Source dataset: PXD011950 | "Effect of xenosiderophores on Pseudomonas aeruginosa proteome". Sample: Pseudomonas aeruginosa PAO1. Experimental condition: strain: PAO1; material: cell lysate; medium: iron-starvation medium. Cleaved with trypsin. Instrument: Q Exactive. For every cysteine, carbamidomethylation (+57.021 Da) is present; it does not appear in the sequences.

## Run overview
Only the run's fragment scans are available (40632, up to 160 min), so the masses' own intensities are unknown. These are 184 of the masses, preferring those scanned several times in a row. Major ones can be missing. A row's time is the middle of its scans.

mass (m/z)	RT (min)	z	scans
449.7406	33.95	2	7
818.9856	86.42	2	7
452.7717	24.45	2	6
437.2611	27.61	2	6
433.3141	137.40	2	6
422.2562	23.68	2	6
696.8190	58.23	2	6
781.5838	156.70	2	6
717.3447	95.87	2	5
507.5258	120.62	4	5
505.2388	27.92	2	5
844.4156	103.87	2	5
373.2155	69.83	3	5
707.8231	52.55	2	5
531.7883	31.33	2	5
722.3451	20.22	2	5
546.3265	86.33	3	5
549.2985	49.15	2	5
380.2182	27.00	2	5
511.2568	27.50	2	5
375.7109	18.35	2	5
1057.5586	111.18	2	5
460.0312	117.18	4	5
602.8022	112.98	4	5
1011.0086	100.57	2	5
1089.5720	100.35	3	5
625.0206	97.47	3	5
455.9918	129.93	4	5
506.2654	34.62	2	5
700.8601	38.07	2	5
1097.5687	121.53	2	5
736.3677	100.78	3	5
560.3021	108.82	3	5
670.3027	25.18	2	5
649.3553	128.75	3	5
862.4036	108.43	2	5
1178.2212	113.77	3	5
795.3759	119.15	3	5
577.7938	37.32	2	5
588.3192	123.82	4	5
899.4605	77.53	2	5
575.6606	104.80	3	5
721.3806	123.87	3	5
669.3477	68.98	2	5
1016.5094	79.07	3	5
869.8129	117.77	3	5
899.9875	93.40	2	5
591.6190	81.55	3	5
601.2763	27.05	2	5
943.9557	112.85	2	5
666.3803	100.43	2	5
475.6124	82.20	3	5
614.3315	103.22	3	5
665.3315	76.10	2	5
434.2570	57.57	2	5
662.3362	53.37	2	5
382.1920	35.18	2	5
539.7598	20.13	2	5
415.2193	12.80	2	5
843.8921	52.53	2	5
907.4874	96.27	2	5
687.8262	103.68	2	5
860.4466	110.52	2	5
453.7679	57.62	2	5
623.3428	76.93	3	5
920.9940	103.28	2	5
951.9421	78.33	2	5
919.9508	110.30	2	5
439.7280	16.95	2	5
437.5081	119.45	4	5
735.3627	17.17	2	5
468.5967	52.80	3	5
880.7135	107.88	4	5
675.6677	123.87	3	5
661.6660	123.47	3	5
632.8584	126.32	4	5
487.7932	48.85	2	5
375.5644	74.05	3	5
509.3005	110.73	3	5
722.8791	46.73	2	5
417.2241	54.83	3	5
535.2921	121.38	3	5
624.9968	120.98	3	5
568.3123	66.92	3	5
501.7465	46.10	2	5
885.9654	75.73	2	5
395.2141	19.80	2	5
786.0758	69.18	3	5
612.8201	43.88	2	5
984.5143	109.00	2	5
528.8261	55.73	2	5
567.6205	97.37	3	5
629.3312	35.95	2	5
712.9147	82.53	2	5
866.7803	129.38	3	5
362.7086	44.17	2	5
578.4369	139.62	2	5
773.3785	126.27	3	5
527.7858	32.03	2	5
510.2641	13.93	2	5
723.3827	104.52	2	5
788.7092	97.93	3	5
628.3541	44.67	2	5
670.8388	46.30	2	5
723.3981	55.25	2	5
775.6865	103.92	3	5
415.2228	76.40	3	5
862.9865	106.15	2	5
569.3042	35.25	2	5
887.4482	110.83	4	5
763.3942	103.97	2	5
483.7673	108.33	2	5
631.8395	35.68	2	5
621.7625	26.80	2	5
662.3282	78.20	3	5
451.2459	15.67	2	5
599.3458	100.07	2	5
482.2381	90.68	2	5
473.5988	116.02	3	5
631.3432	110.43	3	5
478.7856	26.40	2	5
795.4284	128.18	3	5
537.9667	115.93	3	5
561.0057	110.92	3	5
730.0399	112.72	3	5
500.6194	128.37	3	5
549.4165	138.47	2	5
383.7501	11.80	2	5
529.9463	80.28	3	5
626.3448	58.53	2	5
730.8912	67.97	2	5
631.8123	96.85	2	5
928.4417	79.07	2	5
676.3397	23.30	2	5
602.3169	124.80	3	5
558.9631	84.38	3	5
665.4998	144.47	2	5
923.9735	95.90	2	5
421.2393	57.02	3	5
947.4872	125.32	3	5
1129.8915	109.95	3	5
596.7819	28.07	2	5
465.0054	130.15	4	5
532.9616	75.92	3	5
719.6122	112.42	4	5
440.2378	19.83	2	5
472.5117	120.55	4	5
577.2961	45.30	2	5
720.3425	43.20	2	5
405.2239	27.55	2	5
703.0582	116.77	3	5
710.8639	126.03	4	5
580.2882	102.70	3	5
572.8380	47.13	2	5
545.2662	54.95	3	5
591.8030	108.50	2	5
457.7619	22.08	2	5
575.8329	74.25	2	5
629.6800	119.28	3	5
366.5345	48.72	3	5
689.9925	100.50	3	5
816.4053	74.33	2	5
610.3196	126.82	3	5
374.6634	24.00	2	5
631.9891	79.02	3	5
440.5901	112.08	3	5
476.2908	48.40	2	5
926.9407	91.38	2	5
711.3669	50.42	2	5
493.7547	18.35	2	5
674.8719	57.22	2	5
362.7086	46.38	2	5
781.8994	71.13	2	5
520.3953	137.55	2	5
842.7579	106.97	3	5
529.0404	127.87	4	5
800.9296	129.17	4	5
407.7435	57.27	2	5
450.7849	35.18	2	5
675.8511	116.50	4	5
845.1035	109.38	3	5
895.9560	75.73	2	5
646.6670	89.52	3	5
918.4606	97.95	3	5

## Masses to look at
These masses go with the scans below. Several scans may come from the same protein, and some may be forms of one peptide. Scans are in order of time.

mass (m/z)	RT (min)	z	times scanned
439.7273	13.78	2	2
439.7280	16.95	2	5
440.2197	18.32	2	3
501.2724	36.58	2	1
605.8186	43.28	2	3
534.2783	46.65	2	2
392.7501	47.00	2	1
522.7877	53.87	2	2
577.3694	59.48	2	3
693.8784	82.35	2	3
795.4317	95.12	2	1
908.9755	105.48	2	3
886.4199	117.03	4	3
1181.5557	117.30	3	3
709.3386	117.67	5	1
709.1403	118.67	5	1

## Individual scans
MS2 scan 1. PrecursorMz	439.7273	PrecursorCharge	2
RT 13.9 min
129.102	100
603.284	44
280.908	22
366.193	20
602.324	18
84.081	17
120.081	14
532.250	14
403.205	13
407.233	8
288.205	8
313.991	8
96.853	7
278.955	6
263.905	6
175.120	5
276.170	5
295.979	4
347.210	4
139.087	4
Peaks accounted for: 175.120 y1; 403.205 y4; 532.250 y5; 603.284 y6; 366.193 y7 2+; 276.170 b2; 347.210 b3; 84.081 imm(K-NH3); 120.081 imm(F)
Call: FKAEGNGR
How sure: 95%
From: Glyceraldehyde-3-phosphate dehydrogenase-like protein (gap2, Q02PG5)

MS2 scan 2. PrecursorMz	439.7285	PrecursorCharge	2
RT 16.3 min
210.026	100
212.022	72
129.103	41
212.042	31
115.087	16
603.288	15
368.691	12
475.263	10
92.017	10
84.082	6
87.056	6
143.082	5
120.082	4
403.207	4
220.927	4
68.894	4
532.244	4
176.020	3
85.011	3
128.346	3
Same precursor as scan 1, but 2 min later. Shared peaks include that scan's y4, y5 and y6.
Peaks accounted for: 403.207 y4; 532.244 y5; 603.288 y6; 84.082 imm(K-NH3); 87.056 imm(N); 120.082 imm(F)
Call: FKAEGNGR
How sure: 85%
From: Glyceraldehyde-3-phosphate dehydrogenase-like protein (gap2, Q02PG5)

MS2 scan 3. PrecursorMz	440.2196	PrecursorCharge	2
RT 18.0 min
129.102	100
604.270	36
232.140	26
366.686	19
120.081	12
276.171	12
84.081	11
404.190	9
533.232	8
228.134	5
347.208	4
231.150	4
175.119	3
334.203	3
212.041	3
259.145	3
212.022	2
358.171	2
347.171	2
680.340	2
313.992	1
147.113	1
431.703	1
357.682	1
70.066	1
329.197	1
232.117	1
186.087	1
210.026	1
Compared with scan 2, this peptide measures about 0.98 Da heavier. Shifted by that mass: that scan's y4 to 404.190, y5 to 533.232, y6 to 604.270.
Peaks accounted for: 175.119 y1; 232.140 y2; 347.171 y3; 404.190 y4; 533.232 y5; 604.270 y6; 366.686 y7 2+; 276.171 b2; 347.208 b3; 357.682 y7-H2O 2+; 358.171 y7-NH3 2+; 259.145 b2-NH3; 329.197 b3-H2O; 431.703 precursor-NH3 2+; 84.081 imm(K-NH3); 120.081 imm(F)
Call: FKAEGN[+0.9840]GR
How sure: 99%
From: Glyceraldehyde-3-phosphate dehydrogenase-like protein (gap2, Q02PG5)

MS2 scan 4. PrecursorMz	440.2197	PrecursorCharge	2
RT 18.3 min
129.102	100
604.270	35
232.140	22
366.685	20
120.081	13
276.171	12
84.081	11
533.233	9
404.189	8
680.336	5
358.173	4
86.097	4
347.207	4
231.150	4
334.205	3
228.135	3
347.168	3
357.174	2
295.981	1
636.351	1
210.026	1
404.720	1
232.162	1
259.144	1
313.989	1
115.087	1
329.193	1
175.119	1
Same precursor as scan 3 and at about the same time. Shared peaks include scan 3's b3, y1, y2, y3, y4, y5, y6 and y7 2+.
Peaks accounted for: 175.119 y1; 232.140 y2; 347.168 y3; 404.189 y4; 533.233 y5; 604.270 y6; 366.685 y7 2+; 276.171 b2; 347.207 b3; 358.173 y7-NH3 2+; 259.144 b2-NH3; 84.081 imm(K-NH3); 120.081 imm(F)
Call: FKAEGN[+0.9840]GR
How sure: 99%
From: Glyceraldehyde-3-phosphate dehydrogenase-like protein (gap2, Q02PG5)

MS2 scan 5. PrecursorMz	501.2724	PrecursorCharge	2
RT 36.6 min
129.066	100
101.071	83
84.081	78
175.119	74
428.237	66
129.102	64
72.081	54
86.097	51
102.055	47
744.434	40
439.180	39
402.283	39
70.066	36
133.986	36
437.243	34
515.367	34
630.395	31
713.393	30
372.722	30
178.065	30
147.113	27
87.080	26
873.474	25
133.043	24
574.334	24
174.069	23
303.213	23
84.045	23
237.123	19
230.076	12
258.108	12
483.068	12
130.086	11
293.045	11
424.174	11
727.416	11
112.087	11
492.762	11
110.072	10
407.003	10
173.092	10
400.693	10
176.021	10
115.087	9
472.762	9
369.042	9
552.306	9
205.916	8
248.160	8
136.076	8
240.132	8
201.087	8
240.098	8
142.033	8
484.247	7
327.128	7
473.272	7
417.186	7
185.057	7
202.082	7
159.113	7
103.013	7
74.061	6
Peaks accounted for: 175.119 y1; 303.213 y2; 402.283 y3; 515.367 y4; 630.395 y5; 744.434 y6; 372.722 y6 2+; 873.474 y7; 437.243 y7 2+; 472.762 y8 2+; 129.066 b2; 258.108 b3; 727.416 y6-NH3; 428.237 y7-H2O 2+; 240.098 b3-H2O; 101.071 a2; 492.762 precursor-NH3 2+; 173.092 int AE-CO; 201.087 int AE; 202.082 int ND-CO; 230.076 int ND; 72.081 imm(V); 84.045 imm(E-H2O); 84.081 imm(K-NH3); 86.097 imm(L/I); 102.055 imm(E); 112.087 imm(R-NH3)
Call: GAENDLVKR
How sure: 99%
From: Glyceraldehyde-3-phosphate dehydrogenase-like protein (gap2, Q02PG5)

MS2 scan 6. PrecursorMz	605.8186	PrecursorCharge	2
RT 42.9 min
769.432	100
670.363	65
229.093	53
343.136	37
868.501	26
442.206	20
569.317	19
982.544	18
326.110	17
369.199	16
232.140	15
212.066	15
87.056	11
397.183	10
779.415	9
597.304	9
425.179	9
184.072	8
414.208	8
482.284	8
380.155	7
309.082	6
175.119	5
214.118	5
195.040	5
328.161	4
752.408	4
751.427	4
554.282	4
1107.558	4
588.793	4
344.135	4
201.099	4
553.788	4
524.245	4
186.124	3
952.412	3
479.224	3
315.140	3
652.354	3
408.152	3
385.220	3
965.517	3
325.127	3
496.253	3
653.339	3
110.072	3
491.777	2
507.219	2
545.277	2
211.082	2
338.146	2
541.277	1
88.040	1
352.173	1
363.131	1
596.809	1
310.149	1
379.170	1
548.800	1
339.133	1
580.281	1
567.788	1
Peaks accounted for: 175.119 y1; 232.140 y2; 369.199 y3; 482.284 y4; 569.317 y5; 670.363 y6; 769.432 y7; 385.220 y7 2+; 868.501 y8; 982.544 y9; 491.777 y9 2+; 548.800 y10 2+; 229.093 b2; 343.136 b3; 442.206 b4; 541.277 b5; 352.173 y3-NH3; 652.354 y6-H2O; 653.339 y6-NH3; 751.427 y7-H2O; 752.408 y7-NH3; 965.517 y9-NH3; 211.082 b2-H2O; 212.066 b2-NH3; 325.127 b3-H2O; 326.110 b3-NH3; 425.179 b4-NH3; 524.245 b5-NH3; 87.056 a1; 201.099 a2; 315.140 a3; 414.208 a4; 596.809 precursor-H2O 2+; 597.304 precursor-NH3 2+; 186.124 int NV-CO; 214.118 int NV; 328.161 int NNV; 110.072 imm(H)
Call: NNNVVTSIHGR
How sure: 99%
From: Glyceraldehyde-3-phosphate dehydrogenase-like protein (gap2, Q02PG5)

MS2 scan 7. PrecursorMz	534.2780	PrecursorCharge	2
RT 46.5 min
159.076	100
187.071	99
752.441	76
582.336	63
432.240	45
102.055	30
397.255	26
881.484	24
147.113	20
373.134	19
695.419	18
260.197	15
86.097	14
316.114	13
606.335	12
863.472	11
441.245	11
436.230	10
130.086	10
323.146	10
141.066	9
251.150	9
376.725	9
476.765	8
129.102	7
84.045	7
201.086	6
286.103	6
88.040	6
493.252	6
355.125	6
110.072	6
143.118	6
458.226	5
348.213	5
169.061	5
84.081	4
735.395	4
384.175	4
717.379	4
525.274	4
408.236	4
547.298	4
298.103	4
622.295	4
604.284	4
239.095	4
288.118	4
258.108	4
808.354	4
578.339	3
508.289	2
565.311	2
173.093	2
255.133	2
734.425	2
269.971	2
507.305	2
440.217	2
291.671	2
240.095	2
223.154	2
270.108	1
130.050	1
Peaks accounted for: 147.113 y1; 260.197 y2; 397.255 y3; 582.336 y5; 291.671 y5 2+; 695.419 y6; 348.213 y6 2+; 752.441 y7; 376.725 y7 2+; 881.484 y8; 441.245 y8 2+; 476.765 y9 2+; 187.071 b2; 316.114 b3; 373.134 b4; 808.354 b8; 129.102 y1-H2O; 130.086 y1-NH3; 507.305 y4-H2O; 508.289 y4-NH3; 565.311 y5-NH3; 863.472 y8-H2O; 432.240 y8-H2O 2+; 169.061 b2-H2O; 298.103 b3-H2O; 355.125 b4-H2O; 88.040 a1; 159.076 a2; 288.118 a3; 525.274 precursor-H2O 2+; 173.093 int AE-CO; 201.086 int AE; 223.154 int HL-CO; 251.150 int HL; 258.108 int AEG; 323.146 int GQH; 436.230 int LGQH; 84.045 imm(E-H2O); 84.081 imm(K-NH3); 86.097 imm(L/I); 102.055 imm(E); 110.072 imm(H)
Call: DAEGLGQHLK
How sure: 99%
From: Glyceraldehyde-3-phosphate dehydrogenase-like protein (gap2, Q02PG5)

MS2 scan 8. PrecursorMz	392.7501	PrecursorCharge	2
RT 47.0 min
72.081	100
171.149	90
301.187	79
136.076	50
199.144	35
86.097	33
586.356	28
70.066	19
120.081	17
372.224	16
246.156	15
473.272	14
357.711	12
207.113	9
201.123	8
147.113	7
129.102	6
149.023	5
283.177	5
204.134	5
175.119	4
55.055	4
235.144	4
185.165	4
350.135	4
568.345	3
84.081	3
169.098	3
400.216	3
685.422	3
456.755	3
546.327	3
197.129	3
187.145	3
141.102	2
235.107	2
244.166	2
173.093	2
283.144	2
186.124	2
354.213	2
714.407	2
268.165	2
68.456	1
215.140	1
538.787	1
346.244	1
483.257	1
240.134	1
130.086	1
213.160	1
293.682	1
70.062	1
Peaks accounted for: 147.113 y1; 204.134 y2; 301.187 y3; 372.224 y4; 473.272 y5; 586.356 y6; 293.682 y6 2+; 685.422 y7; 199.144 b2; 129.102 y1-H2O; 130.086 y1-NH3; 186.124 y2-H2O; 283.177 y3-H2O; 354.213 y4-H2O; 568.345 y6-H2O; 171.149 a2; 141.102 int AP-CO; 169.098 int AP; 173.093 int TA; 185.165 int VL-CO; 187.145 int LT-CO; 197.129 int LT-H2O; 213.160 int VL; 215.140 int LT; 70.066 imm(P); 72.081 imm(V); 84.081 imm(K-NH3); 86.097 imm(L/I)
Call: VVLTAPGK
How sure: 99%
From: Glyceraldehyde-3-phosphate dehydrogenase-like protein (gap2, Q02PG5)

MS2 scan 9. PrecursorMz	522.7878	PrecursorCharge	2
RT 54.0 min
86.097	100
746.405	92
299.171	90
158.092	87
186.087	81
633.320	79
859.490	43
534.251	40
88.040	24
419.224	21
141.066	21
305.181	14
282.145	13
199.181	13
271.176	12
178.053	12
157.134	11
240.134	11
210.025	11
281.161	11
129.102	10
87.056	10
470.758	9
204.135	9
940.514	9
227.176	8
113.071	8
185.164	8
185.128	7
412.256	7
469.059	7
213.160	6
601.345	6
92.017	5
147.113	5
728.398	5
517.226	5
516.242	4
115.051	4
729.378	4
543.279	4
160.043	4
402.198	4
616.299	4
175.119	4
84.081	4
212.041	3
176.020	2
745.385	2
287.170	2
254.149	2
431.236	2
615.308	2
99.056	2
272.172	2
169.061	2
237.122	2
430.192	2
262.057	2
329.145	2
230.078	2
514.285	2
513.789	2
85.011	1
Peaks accounted for: 147.113 y1; 204.135 y2; 305.181 y3; 419.224 y4; 534.251 y5; 633.320 y6; 746.405 y7; 859.490 y8; 186.087 b2; 299.171 b3; 412.256 b4; 129.102 y1-H2O; 287.170 y3-H2O; 402.198 y4-NH3; 516.242 y5-H2O; 517.226 y5-NH3; 615.308 y6-H2O; 616.299 y6-NH3; 728.398 y7-H2O; 729.378 y7-NH3; 169.061 b2-NH3; 281.161 b3-H2O; 282.145 b3-NH3; 87.056 a1; 158.092 a2; 271.176 a3; 157.134 int AL-CO; 185.128 int AL; 185.164 int LV-CO; 199.181 int LL-CO; 213.160 int LV; 227.176 int LL; 230.078 int DN; 329.145 int VDN; 430.192 int VDNT; 84.081 imm(K-NH3); 86.097 imm(L/I); 88.040 imm(D)
Call: NALLVDNTGK
How sure: 99%
From: Glyceraldehyde-3-phosphate dehydrogenase-like protein (gap2, Q02PG5)

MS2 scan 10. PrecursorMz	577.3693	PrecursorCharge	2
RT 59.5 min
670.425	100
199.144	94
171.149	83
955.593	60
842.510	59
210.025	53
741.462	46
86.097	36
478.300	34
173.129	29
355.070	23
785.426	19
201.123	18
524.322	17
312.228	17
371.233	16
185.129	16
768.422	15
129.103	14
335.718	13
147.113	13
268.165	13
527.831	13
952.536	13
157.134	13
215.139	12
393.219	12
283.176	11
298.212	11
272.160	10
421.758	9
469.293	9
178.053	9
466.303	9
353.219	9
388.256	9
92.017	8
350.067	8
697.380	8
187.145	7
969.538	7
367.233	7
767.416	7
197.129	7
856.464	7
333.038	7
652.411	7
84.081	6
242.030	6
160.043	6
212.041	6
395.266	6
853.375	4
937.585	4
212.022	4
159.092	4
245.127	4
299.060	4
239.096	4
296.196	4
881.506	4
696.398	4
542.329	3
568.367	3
Against scan 8, this peptide measures about 369.24 Da heavier. The peaks in common include scan 8's b2 and y1. Moved by the same mass, divided by the ion's charge: scan 8's y3 to 670.425 (y7 here), y4 to 741.462 (y8 here), y5 to 842.510 (y9 here), y6 to 955.593 (y10 here), y6 2+ to 478.300 (y10 2+ here).
Peaks accounted for: 147.113 y1; 388.256 y4; 670.425 y7; 335.718 y7 2+; 741.462 y8; 371.233 y8 2+; 842.510 y9; 421.758 y9 2+; 955.593 y10; 478.300 y10 2+; 527.831 y11 2+; 199.144 b2; 312.228 b3; 129.103 y1-H2O; 937.585 y10-H2O; 469.293 y10-H2O 2+; 395.266 b4-H2O; 466.303 b5-H2O; 171.149 a2; 568.367 precursor-H2O 2+; 157.134 int AL-CO; 185.129 int AL; 187.145 int LT-CO; 197.129 int LT-H2O; 215.139 int LT; 283.176 int PGK; 524.322 int PGKGAL; 84.081 imm(K-NH3); 86.097 imm(L/I)
Call: VVLTAPGKGALK
How sure: 99%
From: Glyceraldehyde-3-phosphate dehydrogenase-like protein (gap2, Q02PG5)

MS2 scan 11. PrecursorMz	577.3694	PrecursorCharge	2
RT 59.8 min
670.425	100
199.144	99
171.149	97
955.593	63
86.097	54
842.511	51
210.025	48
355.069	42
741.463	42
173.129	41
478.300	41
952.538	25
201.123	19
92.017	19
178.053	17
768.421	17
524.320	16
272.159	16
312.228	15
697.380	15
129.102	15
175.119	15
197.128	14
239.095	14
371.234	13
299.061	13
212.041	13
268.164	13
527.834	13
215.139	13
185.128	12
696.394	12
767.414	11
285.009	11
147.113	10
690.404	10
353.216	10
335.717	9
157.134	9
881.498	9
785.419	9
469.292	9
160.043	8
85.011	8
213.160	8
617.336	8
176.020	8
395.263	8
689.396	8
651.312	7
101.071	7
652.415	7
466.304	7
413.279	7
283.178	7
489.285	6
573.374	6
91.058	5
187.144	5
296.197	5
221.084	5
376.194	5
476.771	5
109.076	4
The same precursor as scan 10 and at about the same time. Shared peaks include scan 10's y7, y7 2+, y8, y8 2+, y9, y10, y10 2+ and y11 2+.
Peaks accounted for: 147.113 y1; 573.374 y6; 670.425 y7; 335.717 y7 2+; 741.463 y8; 371.234 y8 2+; 842.511 y9; 955.593 y10; 478.300 y10 2+; 527.834 y11 2+; 199.144 b2; 312.228 b3; 413.279 b4; 129.102 y1-H2O; 469.292 y10-H2O 2+; 395.263 b4-H2O; 466.304 b5-H2O; 171.149 a2; 157.134 int AL-CO; 185.128 int AL; 187.144 int LT-CO; 197.128 int LT-H2O; 213.160 int VL; 215.139 int LT; 283.178 int PGK; 524.320 int PGKGAL; 86.097 imm(L/I)
Call: VVLTAPGKGALK
How sure: 99%
From: Glyceraldehyde-3-phosphate dehydrogenase-like protein (gap2, Q02PG5)

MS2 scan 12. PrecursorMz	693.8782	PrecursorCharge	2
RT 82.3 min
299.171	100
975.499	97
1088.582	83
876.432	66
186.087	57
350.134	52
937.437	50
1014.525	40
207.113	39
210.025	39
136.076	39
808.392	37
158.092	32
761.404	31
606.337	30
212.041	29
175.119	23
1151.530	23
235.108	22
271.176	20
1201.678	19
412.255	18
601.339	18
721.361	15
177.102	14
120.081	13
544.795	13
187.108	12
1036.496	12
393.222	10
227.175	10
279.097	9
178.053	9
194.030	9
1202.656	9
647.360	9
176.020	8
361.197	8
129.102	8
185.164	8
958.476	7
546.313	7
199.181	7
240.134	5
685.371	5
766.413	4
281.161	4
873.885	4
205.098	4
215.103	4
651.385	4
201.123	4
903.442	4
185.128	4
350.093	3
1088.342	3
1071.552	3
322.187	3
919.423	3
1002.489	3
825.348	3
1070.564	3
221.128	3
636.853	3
Compared with scan 9, this peptide measures about 342.18 Da heavier. Recurring here: scan 9's b2, b3 and b4. Moved by the same mass: scan 9's y2 to 546.313 (y4 here), y3 to 647.360 (y5 here), y4 to 761.404 (y6 here), y5 to 876.432 (y7 here), y6 to 975.499 (y8 here).
Peaks accounted for: 175.119 y1; 361.197 y2; 546.313 y4; 647.360 y5; 761.404 y6; 876.432 y7; 975.499 y8; 1088.582 y9; 544.795 y9 2+; 1201.678 y10; 601.339 y10 2+; 636.853 y11 2+; 186.087 b2; 299.171 b3; 412.255 b4; 958.476 y8-NH3; 1070.564 y9-H2O; 1071.552 y9-NH3; 281.161 b3-H2O; 158.092 a2; 271.176 a3; 185.128 int AL; 187.108 int VD-CO; 199.181 int LL-CO; 215.103 int VD; 227.175 int LL
Call: NALLVDNTGKWR
How sure: 99%
From: Glyceraldehyde-3-phosphate dehydrogenase-like protein (gap2, Q02PG5)
Looks chimeric with: AYDVESDGGVAFR, charge 2, m/z 693.32; its peaks: 235.108 b2; 322.187 y2; 350.134 b3; 393.222 y3; 606.337 y6; 721.361 y7; 808.392 y8; 937.437 y9; 1151.530 y11

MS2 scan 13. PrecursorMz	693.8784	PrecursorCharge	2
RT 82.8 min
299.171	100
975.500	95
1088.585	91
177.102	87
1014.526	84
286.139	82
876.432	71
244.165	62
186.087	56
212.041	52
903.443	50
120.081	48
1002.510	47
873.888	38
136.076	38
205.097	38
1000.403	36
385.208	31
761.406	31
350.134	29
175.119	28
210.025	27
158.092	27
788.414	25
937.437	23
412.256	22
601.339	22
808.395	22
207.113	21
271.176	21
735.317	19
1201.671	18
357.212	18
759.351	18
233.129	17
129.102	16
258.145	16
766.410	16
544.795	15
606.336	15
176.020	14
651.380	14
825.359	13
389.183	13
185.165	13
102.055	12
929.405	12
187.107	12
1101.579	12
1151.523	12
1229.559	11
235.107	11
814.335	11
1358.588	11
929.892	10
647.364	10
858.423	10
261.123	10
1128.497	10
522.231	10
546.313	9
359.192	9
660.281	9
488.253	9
The same precursor as scan 12 and at about the same time. The peaks in common include scan 12's y5, y6, y7, y8, y9, y9 2+, y10 and y10 2+.
Peaks accounted for: 175.119 y1; 546.313 y4; 647.364 y5; 761.406 y6; 876.432 y7; 975.500 y8; 488.253 y8 2+; 1088.585 y9; 544.795 y9 2+; 1201.671 y10; 601.339 y10 2+; 186.087 b2; 299.171 b3; 412.256 b4; 858.423 y7-H2O; 158.092 a2; 271.176 a3
Call: NALLVDNTGKWR
How sure: 99%
From: Glyceraldehyde-3-phosphate dehydrogenase-like protein (gap2, Q02PG5)
Looks chimeric with: GFEPYQETKGEEYMSER, charge 3, m/z 693.97; its peaks: 205.097 b2; 522.231 y4; 814.335 y6; 1000.403 y8; 1128.497 y9; 1358.588 y11

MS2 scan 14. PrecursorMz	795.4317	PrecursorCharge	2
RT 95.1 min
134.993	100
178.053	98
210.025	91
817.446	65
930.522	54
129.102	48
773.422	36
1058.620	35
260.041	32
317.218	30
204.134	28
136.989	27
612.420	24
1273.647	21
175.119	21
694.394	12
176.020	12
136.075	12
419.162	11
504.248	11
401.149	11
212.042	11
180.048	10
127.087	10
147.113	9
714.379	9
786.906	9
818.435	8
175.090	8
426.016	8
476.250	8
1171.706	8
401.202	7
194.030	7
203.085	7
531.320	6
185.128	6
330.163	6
Peaks accounted for: 147.113 y1; 204.134 y2; 317.218 y3; 531.320 y5; 817.446 y9; 930.522 y10; 1058.620 y11; 1171.706 y12; 694.394 y14 2+; 203.085 b2; 419.162 b4; 773.422 b7; 1273.647 b13; 129.102 y1-H2O; 401.149 b4-H2O; 175.090 a2
Call: AMSELKLGAASVDLGK
How sure: 99%
From: Glyceraldehyde-3-phosphate dehydrogenase-like protein (gap2, Q02PG5)

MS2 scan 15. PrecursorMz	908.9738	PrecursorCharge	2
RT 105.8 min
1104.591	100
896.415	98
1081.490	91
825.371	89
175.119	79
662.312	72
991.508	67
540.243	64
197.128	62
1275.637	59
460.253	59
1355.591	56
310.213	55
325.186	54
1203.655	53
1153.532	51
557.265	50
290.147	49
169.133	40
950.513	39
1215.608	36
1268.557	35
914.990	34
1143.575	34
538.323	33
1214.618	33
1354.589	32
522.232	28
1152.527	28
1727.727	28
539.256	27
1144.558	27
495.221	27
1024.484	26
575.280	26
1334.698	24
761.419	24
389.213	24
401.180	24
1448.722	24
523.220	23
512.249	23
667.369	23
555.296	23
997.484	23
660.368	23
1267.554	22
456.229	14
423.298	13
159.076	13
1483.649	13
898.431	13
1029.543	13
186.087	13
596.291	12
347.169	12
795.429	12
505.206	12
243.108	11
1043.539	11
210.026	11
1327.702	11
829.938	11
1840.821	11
Peaks accounted for: 660.368 y8; 761.419 y9; 991.508 y11; 1104.591 y12; 1203.655 y13; 1334.698 y14; 1448.722 y15; 829.938 y17 2+; 159.076 b2; 1214.618 b12; 596.291 b6-H2O
Call: SAPLNMVITETGAATAAAK
How sure: 99%
From: a variant or close relative of Glyceraldehyde-3-phosphate dehydrogenase-like protein (gap2, Q02PG5)

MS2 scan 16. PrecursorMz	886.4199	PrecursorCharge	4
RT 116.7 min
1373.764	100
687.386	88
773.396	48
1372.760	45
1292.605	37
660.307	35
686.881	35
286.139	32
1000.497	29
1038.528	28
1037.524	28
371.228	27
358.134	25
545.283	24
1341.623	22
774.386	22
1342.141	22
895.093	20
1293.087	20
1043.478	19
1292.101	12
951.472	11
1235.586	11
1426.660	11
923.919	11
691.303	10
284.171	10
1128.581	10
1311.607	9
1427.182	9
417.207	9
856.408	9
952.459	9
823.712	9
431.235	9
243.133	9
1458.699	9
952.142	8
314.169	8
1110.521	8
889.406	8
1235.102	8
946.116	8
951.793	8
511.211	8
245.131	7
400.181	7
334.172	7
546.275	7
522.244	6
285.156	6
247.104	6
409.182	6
Peaks accounted for: 284.171 y2; 431.235 y3; 545.283 y4; 660.307 y5; 773.396 y6; 334.172 y8 3+; 1128.581 y9; 1458.699 y12; 1292.101 y22 2+; 1341.623 y23 2+; 1426.660 y25 2+; 951.472 y25 3+; 285.156 b3; 400.181 b4; 691.303 b6; 511.211 b5-NH3; 952.459 b18-H2O 2+; 358.134 int NDQ; 409.182 int VN[+0.9840]GH
Call: AVNDQYGIVN[+0.9840]GHVETVHSYTNDQNLIDNFHK
How sure: 65%
Runners-up: AVNDQYGIVNGHVETVHSYTN[+0.9840]DQNLIDNFHK (15%)
From: Glyceraldehyde-3-phosphate dehydrogenase-like protein (gap2, Q02PG5), if the peptide is right

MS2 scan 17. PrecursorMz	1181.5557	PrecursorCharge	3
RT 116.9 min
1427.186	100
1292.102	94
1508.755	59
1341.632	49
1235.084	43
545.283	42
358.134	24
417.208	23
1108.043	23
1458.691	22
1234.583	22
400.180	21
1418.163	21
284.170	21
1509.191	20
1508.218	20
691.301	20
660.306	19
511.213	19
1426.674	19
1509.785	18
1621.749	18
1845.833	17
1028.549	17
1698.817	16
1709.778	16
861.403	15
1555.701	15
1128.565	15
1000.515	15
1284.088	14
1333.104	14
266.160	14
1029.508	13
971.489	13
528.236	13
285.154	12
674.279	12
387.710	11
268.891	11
Peaks accounted for: 284.170 y2; 545.283 y4; 660.306 y5; 1000.515 y8; 1128.565 y9; 1458.691 y12; 1621.749 y13; 1845.833 y15; 1234.583 y21 2+; 1292.102 y22 2+; 1341.632 y23 2+; 1426.674 y25 2+; 1508.218 y26 2+; 285.154 b3; 400.180 b4; 528.236 b5; 691.301 b6; 861.403 b8; 266.160 y2-H2O; 1333.104 y23-NH3 2+; 1418.163 y25-NH3 2+; 511.213 b5-NH3; 674.279 b6-NH3; 358.134 int NDQ; 1235.084 y21 2+ iso1
Call: AVNDQYGIVN[+0.9840]GHVETVHSYTNDQNLIDNFHK
How sure: 95%
From: Glyceraldehyde-3-phosphate dehydrogenase-like protein (gap2, Q02PG5)

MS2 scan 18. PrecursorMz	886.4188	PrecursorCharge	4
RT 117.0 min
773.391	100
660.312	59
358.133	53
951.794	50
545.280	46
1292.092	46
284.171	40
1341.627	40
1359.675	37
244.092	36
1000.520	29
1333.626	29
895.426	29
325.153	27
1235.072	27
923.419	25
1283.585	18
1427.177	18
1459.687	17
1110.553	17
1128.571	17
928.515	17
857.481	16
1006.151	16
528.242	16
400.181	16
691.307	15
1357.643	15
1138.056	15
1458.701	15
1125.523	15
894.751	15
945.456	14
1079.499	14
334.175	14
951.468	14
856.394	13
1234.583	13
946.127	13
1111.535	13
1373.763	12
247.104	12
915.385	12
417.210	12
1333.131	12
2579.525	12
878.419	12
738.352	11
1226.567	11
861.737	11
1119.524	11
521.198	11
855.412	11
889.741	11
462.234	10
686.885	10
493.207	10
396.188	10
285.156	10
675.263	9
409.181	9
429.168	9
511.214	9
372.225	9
Same neutral mass as scan 17, at another charge and at about the same time. The peaks in common include that scan's y4, y5, y8, y9, y12, y21 2+, y22 2+ and y23 2+.
Peaks accounted for: 284.171 y2; 545.280 y4; 660.312 y5; 773.391 y6; 1000.520 y8; 334.175 y8 3+; 1128.571 y9; 1357.643 y11; 1458.701 y12; 923.419 y15 2+; 1234.583 y21 2+; 1292.092 y22 2+; 861.737 y22 3+; 1341.627 y23 2+; 894.751 y23 3+; 951.468 y25 3+; 285.156 b3; 400.181 b4; 528.242 b5; 691.307 b6; 1110.553 y9-H2O; 1111.535 y9-NH3; 1226.567 y10-NH3; 1079.499 y18-NH3 2+; 1283.585 y22-NH3 2+; 1333.131 y23-NH3 2+; 511.214 b5-NH3; 244.092 int DQ; 358.133 int NDQ; 409.181 int VN[+0.9840]GH; 462.234 int QYGI; 521.198 int NDQY; 1333.626 y23-NH3 2+ iso1
Call: AVNDQYGIVN[+0.9840]GHVETVHSYTNDQNLIDNFHK
How sure: 90%
From: Glyceraldehyde-3-phosphate dehydrogenase-like protein (gap2, Q02PG5)

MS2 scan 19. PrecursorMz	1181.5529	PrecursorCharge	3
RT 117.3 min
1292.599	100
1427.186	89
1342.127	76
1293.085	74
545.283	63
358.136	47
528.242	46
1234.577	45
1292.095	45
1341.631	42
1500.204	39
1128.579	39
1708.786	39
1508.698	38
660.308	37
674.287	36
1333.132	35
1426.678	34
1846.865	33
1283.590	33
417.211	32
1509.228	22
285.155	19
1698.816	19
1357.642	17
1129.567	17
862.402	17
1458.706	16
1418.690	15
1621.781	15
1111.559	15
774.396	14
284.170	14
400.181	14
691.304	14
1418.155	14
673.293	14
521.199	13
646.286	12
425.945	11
Same precursor as scan 17 and at about the same time. Recurring here: that scan's y4, y5, y9, y12, y21 2+, y22 2+, y23 2+ and y25 2+.
Peaks accounted for: 284.170 y2; 545.283 y4; 660.308 y5; 1128.579 y9; 1357.642 y11; 1458.706 y12; 1708.786 y14; 1234.577 y21 2+; 1292.095 y22 2+; 1341.631 y23 2+; 1426.678 y25 2+; 285.155 b3; 400.181 b4; 528.242 b5; 691.304 b6; 1111.559 y9-NH3; 1283.590 y22-NH3 2+; 1333.132 y23-NH3 2+; 1418.155 y25-NH3 2+; 673.293 b6-H2O; 358.136 int NDQ; 521.199 int NDQY; 1292.599 y22 2+ iso1; 1342.127 y23 2+ iso1; 1427.186 y25 2+ iso1
Call: AVNDQYGIVN[+0.9840]GHVETVHSYTNDQNLIDNFHK
How sure: 98%
From: Glyceraldehyde-3-phosphate dehydrogenase-like protein (gap2, Q02PG5)

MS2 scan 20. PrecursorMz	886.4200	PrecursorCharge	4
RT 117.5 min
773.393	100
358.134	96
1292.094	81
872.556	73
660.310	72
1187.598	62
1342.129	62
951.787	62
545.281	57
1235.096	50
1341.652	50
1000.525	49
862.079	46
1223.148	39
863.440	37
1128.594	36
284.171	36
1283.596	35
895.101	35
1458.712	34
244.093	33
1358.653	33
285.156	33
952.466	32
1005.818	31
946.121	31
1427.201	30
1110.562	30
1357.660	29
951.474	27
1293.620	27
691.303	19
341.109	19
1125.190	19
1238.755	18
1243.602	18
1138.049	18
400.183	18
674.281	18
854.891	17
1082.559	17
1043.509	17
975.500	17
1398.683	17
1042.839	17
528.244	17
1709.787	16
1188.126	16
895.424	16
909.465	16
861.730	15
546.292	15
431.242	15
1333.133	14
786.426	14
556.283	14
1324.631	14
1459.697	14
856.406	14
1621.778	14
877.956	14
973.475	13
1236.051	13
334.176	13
The same precursor as scan 18 and at about the same time. The peaks in common include scan 18's y8 3+, y9, y11, y12, y22 2+, y22 3+, y23 2+ and y25 3+.
Peaks accounted for: 284.171 y2; 431.242 y3; 545.281 y4; 660.310 y5; 773.393 y6; 1000.525 y8; 334.176 y8 3+; 1128.594 y9; 1243.602 y10; 1357.660 y11; 1458.712 y12; 1621.778 y13; 854.891 y14 2+; 1292.094 y22 2+; 861.730 y22 3+; 1341.652 y23 2+; 951.474 y25 3+; 1005.818 y26 3+; 285.156 b3; 400.183 b4; 528.244 b5; 691.303 b6; 1110.562 y9-H2O; 556.283 y9-NH3 2+; 1283.596 y22-NH3 2+; 1333.133 y23-NH3 2+; 674.281 b6-NH3; 952.466 b18-H2O 2+; 244.093 int DQ; 358.134 int NDQ; 1358.653 y11 iso1
Call: AVNDQYGIVN[+0.9840]GHVETVHSYTNDQNLIDNFHK
How sure: 60%
Runners-up: AVNDQYGIVNGHVETVHSYTN[+0.9840]DQNLIDNFHK (30%)
From: Glyceraldehyde-3-phosphate dehydrogenase-like protein (gap2, Q02PG5)

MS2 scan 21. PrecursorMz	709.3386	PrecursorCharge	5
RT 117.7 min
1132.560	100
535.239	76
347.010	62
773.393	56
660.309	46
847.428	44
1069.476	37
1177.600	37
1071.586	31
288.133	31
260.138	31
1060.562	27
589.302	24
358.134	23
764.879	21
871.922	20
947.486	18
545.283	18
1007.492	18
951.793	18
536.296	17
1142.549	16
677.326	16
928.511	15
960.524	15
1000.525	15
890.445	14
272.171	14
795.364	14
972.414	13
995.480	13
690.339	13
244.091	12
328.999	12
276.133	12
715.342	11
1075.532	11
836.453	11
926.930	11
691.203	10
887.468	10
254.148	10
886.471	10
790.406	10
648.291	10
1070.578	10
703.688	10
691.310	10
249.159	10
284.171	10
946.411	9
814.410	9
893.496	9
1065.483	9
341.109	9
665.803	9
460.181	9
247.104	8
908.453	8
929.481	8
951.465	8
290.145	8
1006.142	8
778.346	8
Peaks accounted for: 284.171 y2; 545.283 y4; 660.309 y5; 773.393 y6; 886.471 y7; 1000.525 y8; 951.465 y25 3+; 691.310 b6; 887.468 y7 iso1; 951.793 y25 3+ iso1
Call: AVNDQYGIVN[+0.9840]GHVETVHSYTNDQNLIDNFHK
How sure: 40%
Runners-up: AVNDQYGIVNGHVETVHSYTN[+0.9840]DQNLIDNFHK (5%); AVNDQYGIVNGHVETVHSYTNDQNLIDNFHK picked at isotope +1 (5%)
From: Glyceraldehyde-3-phosphate dehydrogenase-like protein (gap2, Q02PG5), if the peptide is right

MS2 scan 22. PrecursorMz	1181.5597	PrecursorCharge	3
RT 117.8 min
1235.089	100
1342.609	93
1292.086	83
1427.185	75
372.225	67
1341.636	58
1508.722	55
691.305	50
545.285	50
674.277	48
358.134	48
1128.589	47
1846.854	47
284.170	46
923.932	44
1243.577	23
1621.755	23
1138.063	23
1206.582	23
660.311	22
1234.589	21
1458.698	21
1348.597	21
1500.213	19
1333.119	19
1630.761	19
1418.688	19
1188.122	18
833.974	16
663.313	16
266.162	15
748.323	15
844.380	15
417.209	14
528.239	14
Same neutral mass as scan 18, at another charge. Shared peaks include that scan's y2, y4, y5, y9, y12, y21 2+, y22 2+ and y23 2+.
Peaks accounted for: 284.170 y2; 545.285 y4; 660.311 y5; 1128.589 y9; 1458.698 y12; 1621.755 y13; 1234.589 y21 2+; 1292.086 y22 2+; 1341.636 y23 2+; 528.239 b5; 691.305 b6; 748.323 b7; 266.162 y2-H2O; 1333.119 y23-NH3 2+; 674.277 b6-NH3; 844.380 b8-NH3; 663.313 a6; 358.134 int NDQ
Call: AVNDQYGIVN[+0.9840]GHVETVHSYTNDQNLIDNFHK
How sure: 50%
Runners-up: AVNDQYGIVNGHVETVHSYTN[+0.9840]DQNLIDNFHK (10%)
From: Glyceraldehyde-3-phosphate dehydrogenase-like protein (gap2, Q02PG5), if the peptide is right

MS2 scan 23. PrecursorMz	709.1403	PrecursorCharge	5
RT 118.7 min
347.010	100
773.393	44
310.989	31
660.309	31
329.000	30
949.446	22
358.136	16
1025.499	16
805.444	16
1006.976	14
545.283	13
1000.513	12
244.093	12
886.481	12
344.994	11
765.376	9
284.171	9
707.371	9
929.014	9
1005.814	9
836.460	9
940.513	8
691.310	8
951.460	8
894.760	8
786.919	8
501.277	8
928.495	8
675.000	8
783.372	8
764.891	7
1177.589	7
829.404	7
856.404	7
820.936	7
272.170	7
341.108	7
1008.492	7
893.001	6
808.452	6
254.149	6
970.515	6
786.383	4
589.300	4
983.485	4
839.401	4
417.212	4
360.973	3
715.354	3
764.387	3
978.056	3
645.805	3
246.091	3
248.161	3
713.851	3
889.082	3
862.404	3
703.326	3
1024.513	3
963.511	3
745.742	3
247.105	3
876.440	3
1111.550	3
Compared with scan 19, the neutral mass is about 0.97 Da lighter. Shared peaks include scan 19's b6, y2, y4 and y5.
Peaks accounted for: 284.171 y2; 545.283 y4; 660.309 y5; 773.393 y6; 886.481 y7; 1000.513 y8; 691.310 b6; 983.485 y8-NH3; 1111.550 y9-NH3; 358.136 int NDQ
Call: AVNDQYGIVNGHVETVHSYTNDQNLIDNFHK
How sure: 60%
From: Glyceraldehyde-3-phosphate dehydrogenase-like protein (gap2, Q02PG5), if the peptide is right

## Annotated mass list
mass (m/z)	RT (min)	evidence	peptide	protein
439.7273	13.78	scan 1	FKAEGNGR	gap2
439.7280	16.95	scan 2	FKAEGNGR	gap2
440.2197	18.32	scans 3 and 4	FKAEGN[+0.9840]GR	gap2
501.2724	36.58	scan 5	GAENDLVKR	gap2
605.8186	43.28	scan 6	NNNVVTSIHGR	gap2
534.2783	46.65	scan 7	DAEGLGQHLK	gap2
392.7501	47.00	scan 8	VVLTAPGK	gap2
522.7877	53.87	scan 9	NALLVDNTGK	gap2
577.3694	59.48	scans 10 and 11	VVLTAPGKGALK	gap2
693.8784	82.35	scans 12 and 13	NALLVDNTGKWR	gap2
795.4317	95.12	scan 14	AMSELKLGAASVDLGK	gap2
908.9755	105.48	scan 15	SAPLNMVITETGAATAAAK	a variant or close relative of gap2
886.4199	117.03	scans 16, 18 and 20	AVNDQYGIVN[+0.9840]GHVETVHSYTNDQNLIDNFHK	gap2
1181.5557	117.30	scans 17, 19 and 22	AVNDQYGIVN[+0.9840]GHVETVHSYTNDQNLIDNFHK	gap2
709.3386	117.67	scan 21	AVNDQYGIVN[+0.9840]GHVETVHSYTNDQNLIDNFHK (only a guess)	gap2, if the peptide is right
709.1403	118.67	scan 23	AVNDQYGIVNGHVETVHSYTNDQNLIDNFHK (uncertain)	gap2, if the peptide is right

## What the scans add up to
- Scans 1, 2, 3, 4, 5, 6, 7, 8, 9, 10, 11, 12, 13, 14, 15, 17, 18, 19 and 20: 11 peptides of Glyceraldehyde-3-phosphate dehydrogenase-like protein (gap2, Q02PG5) or of its close relatives. Scans 16, 21, 22 and 23 may belong here too.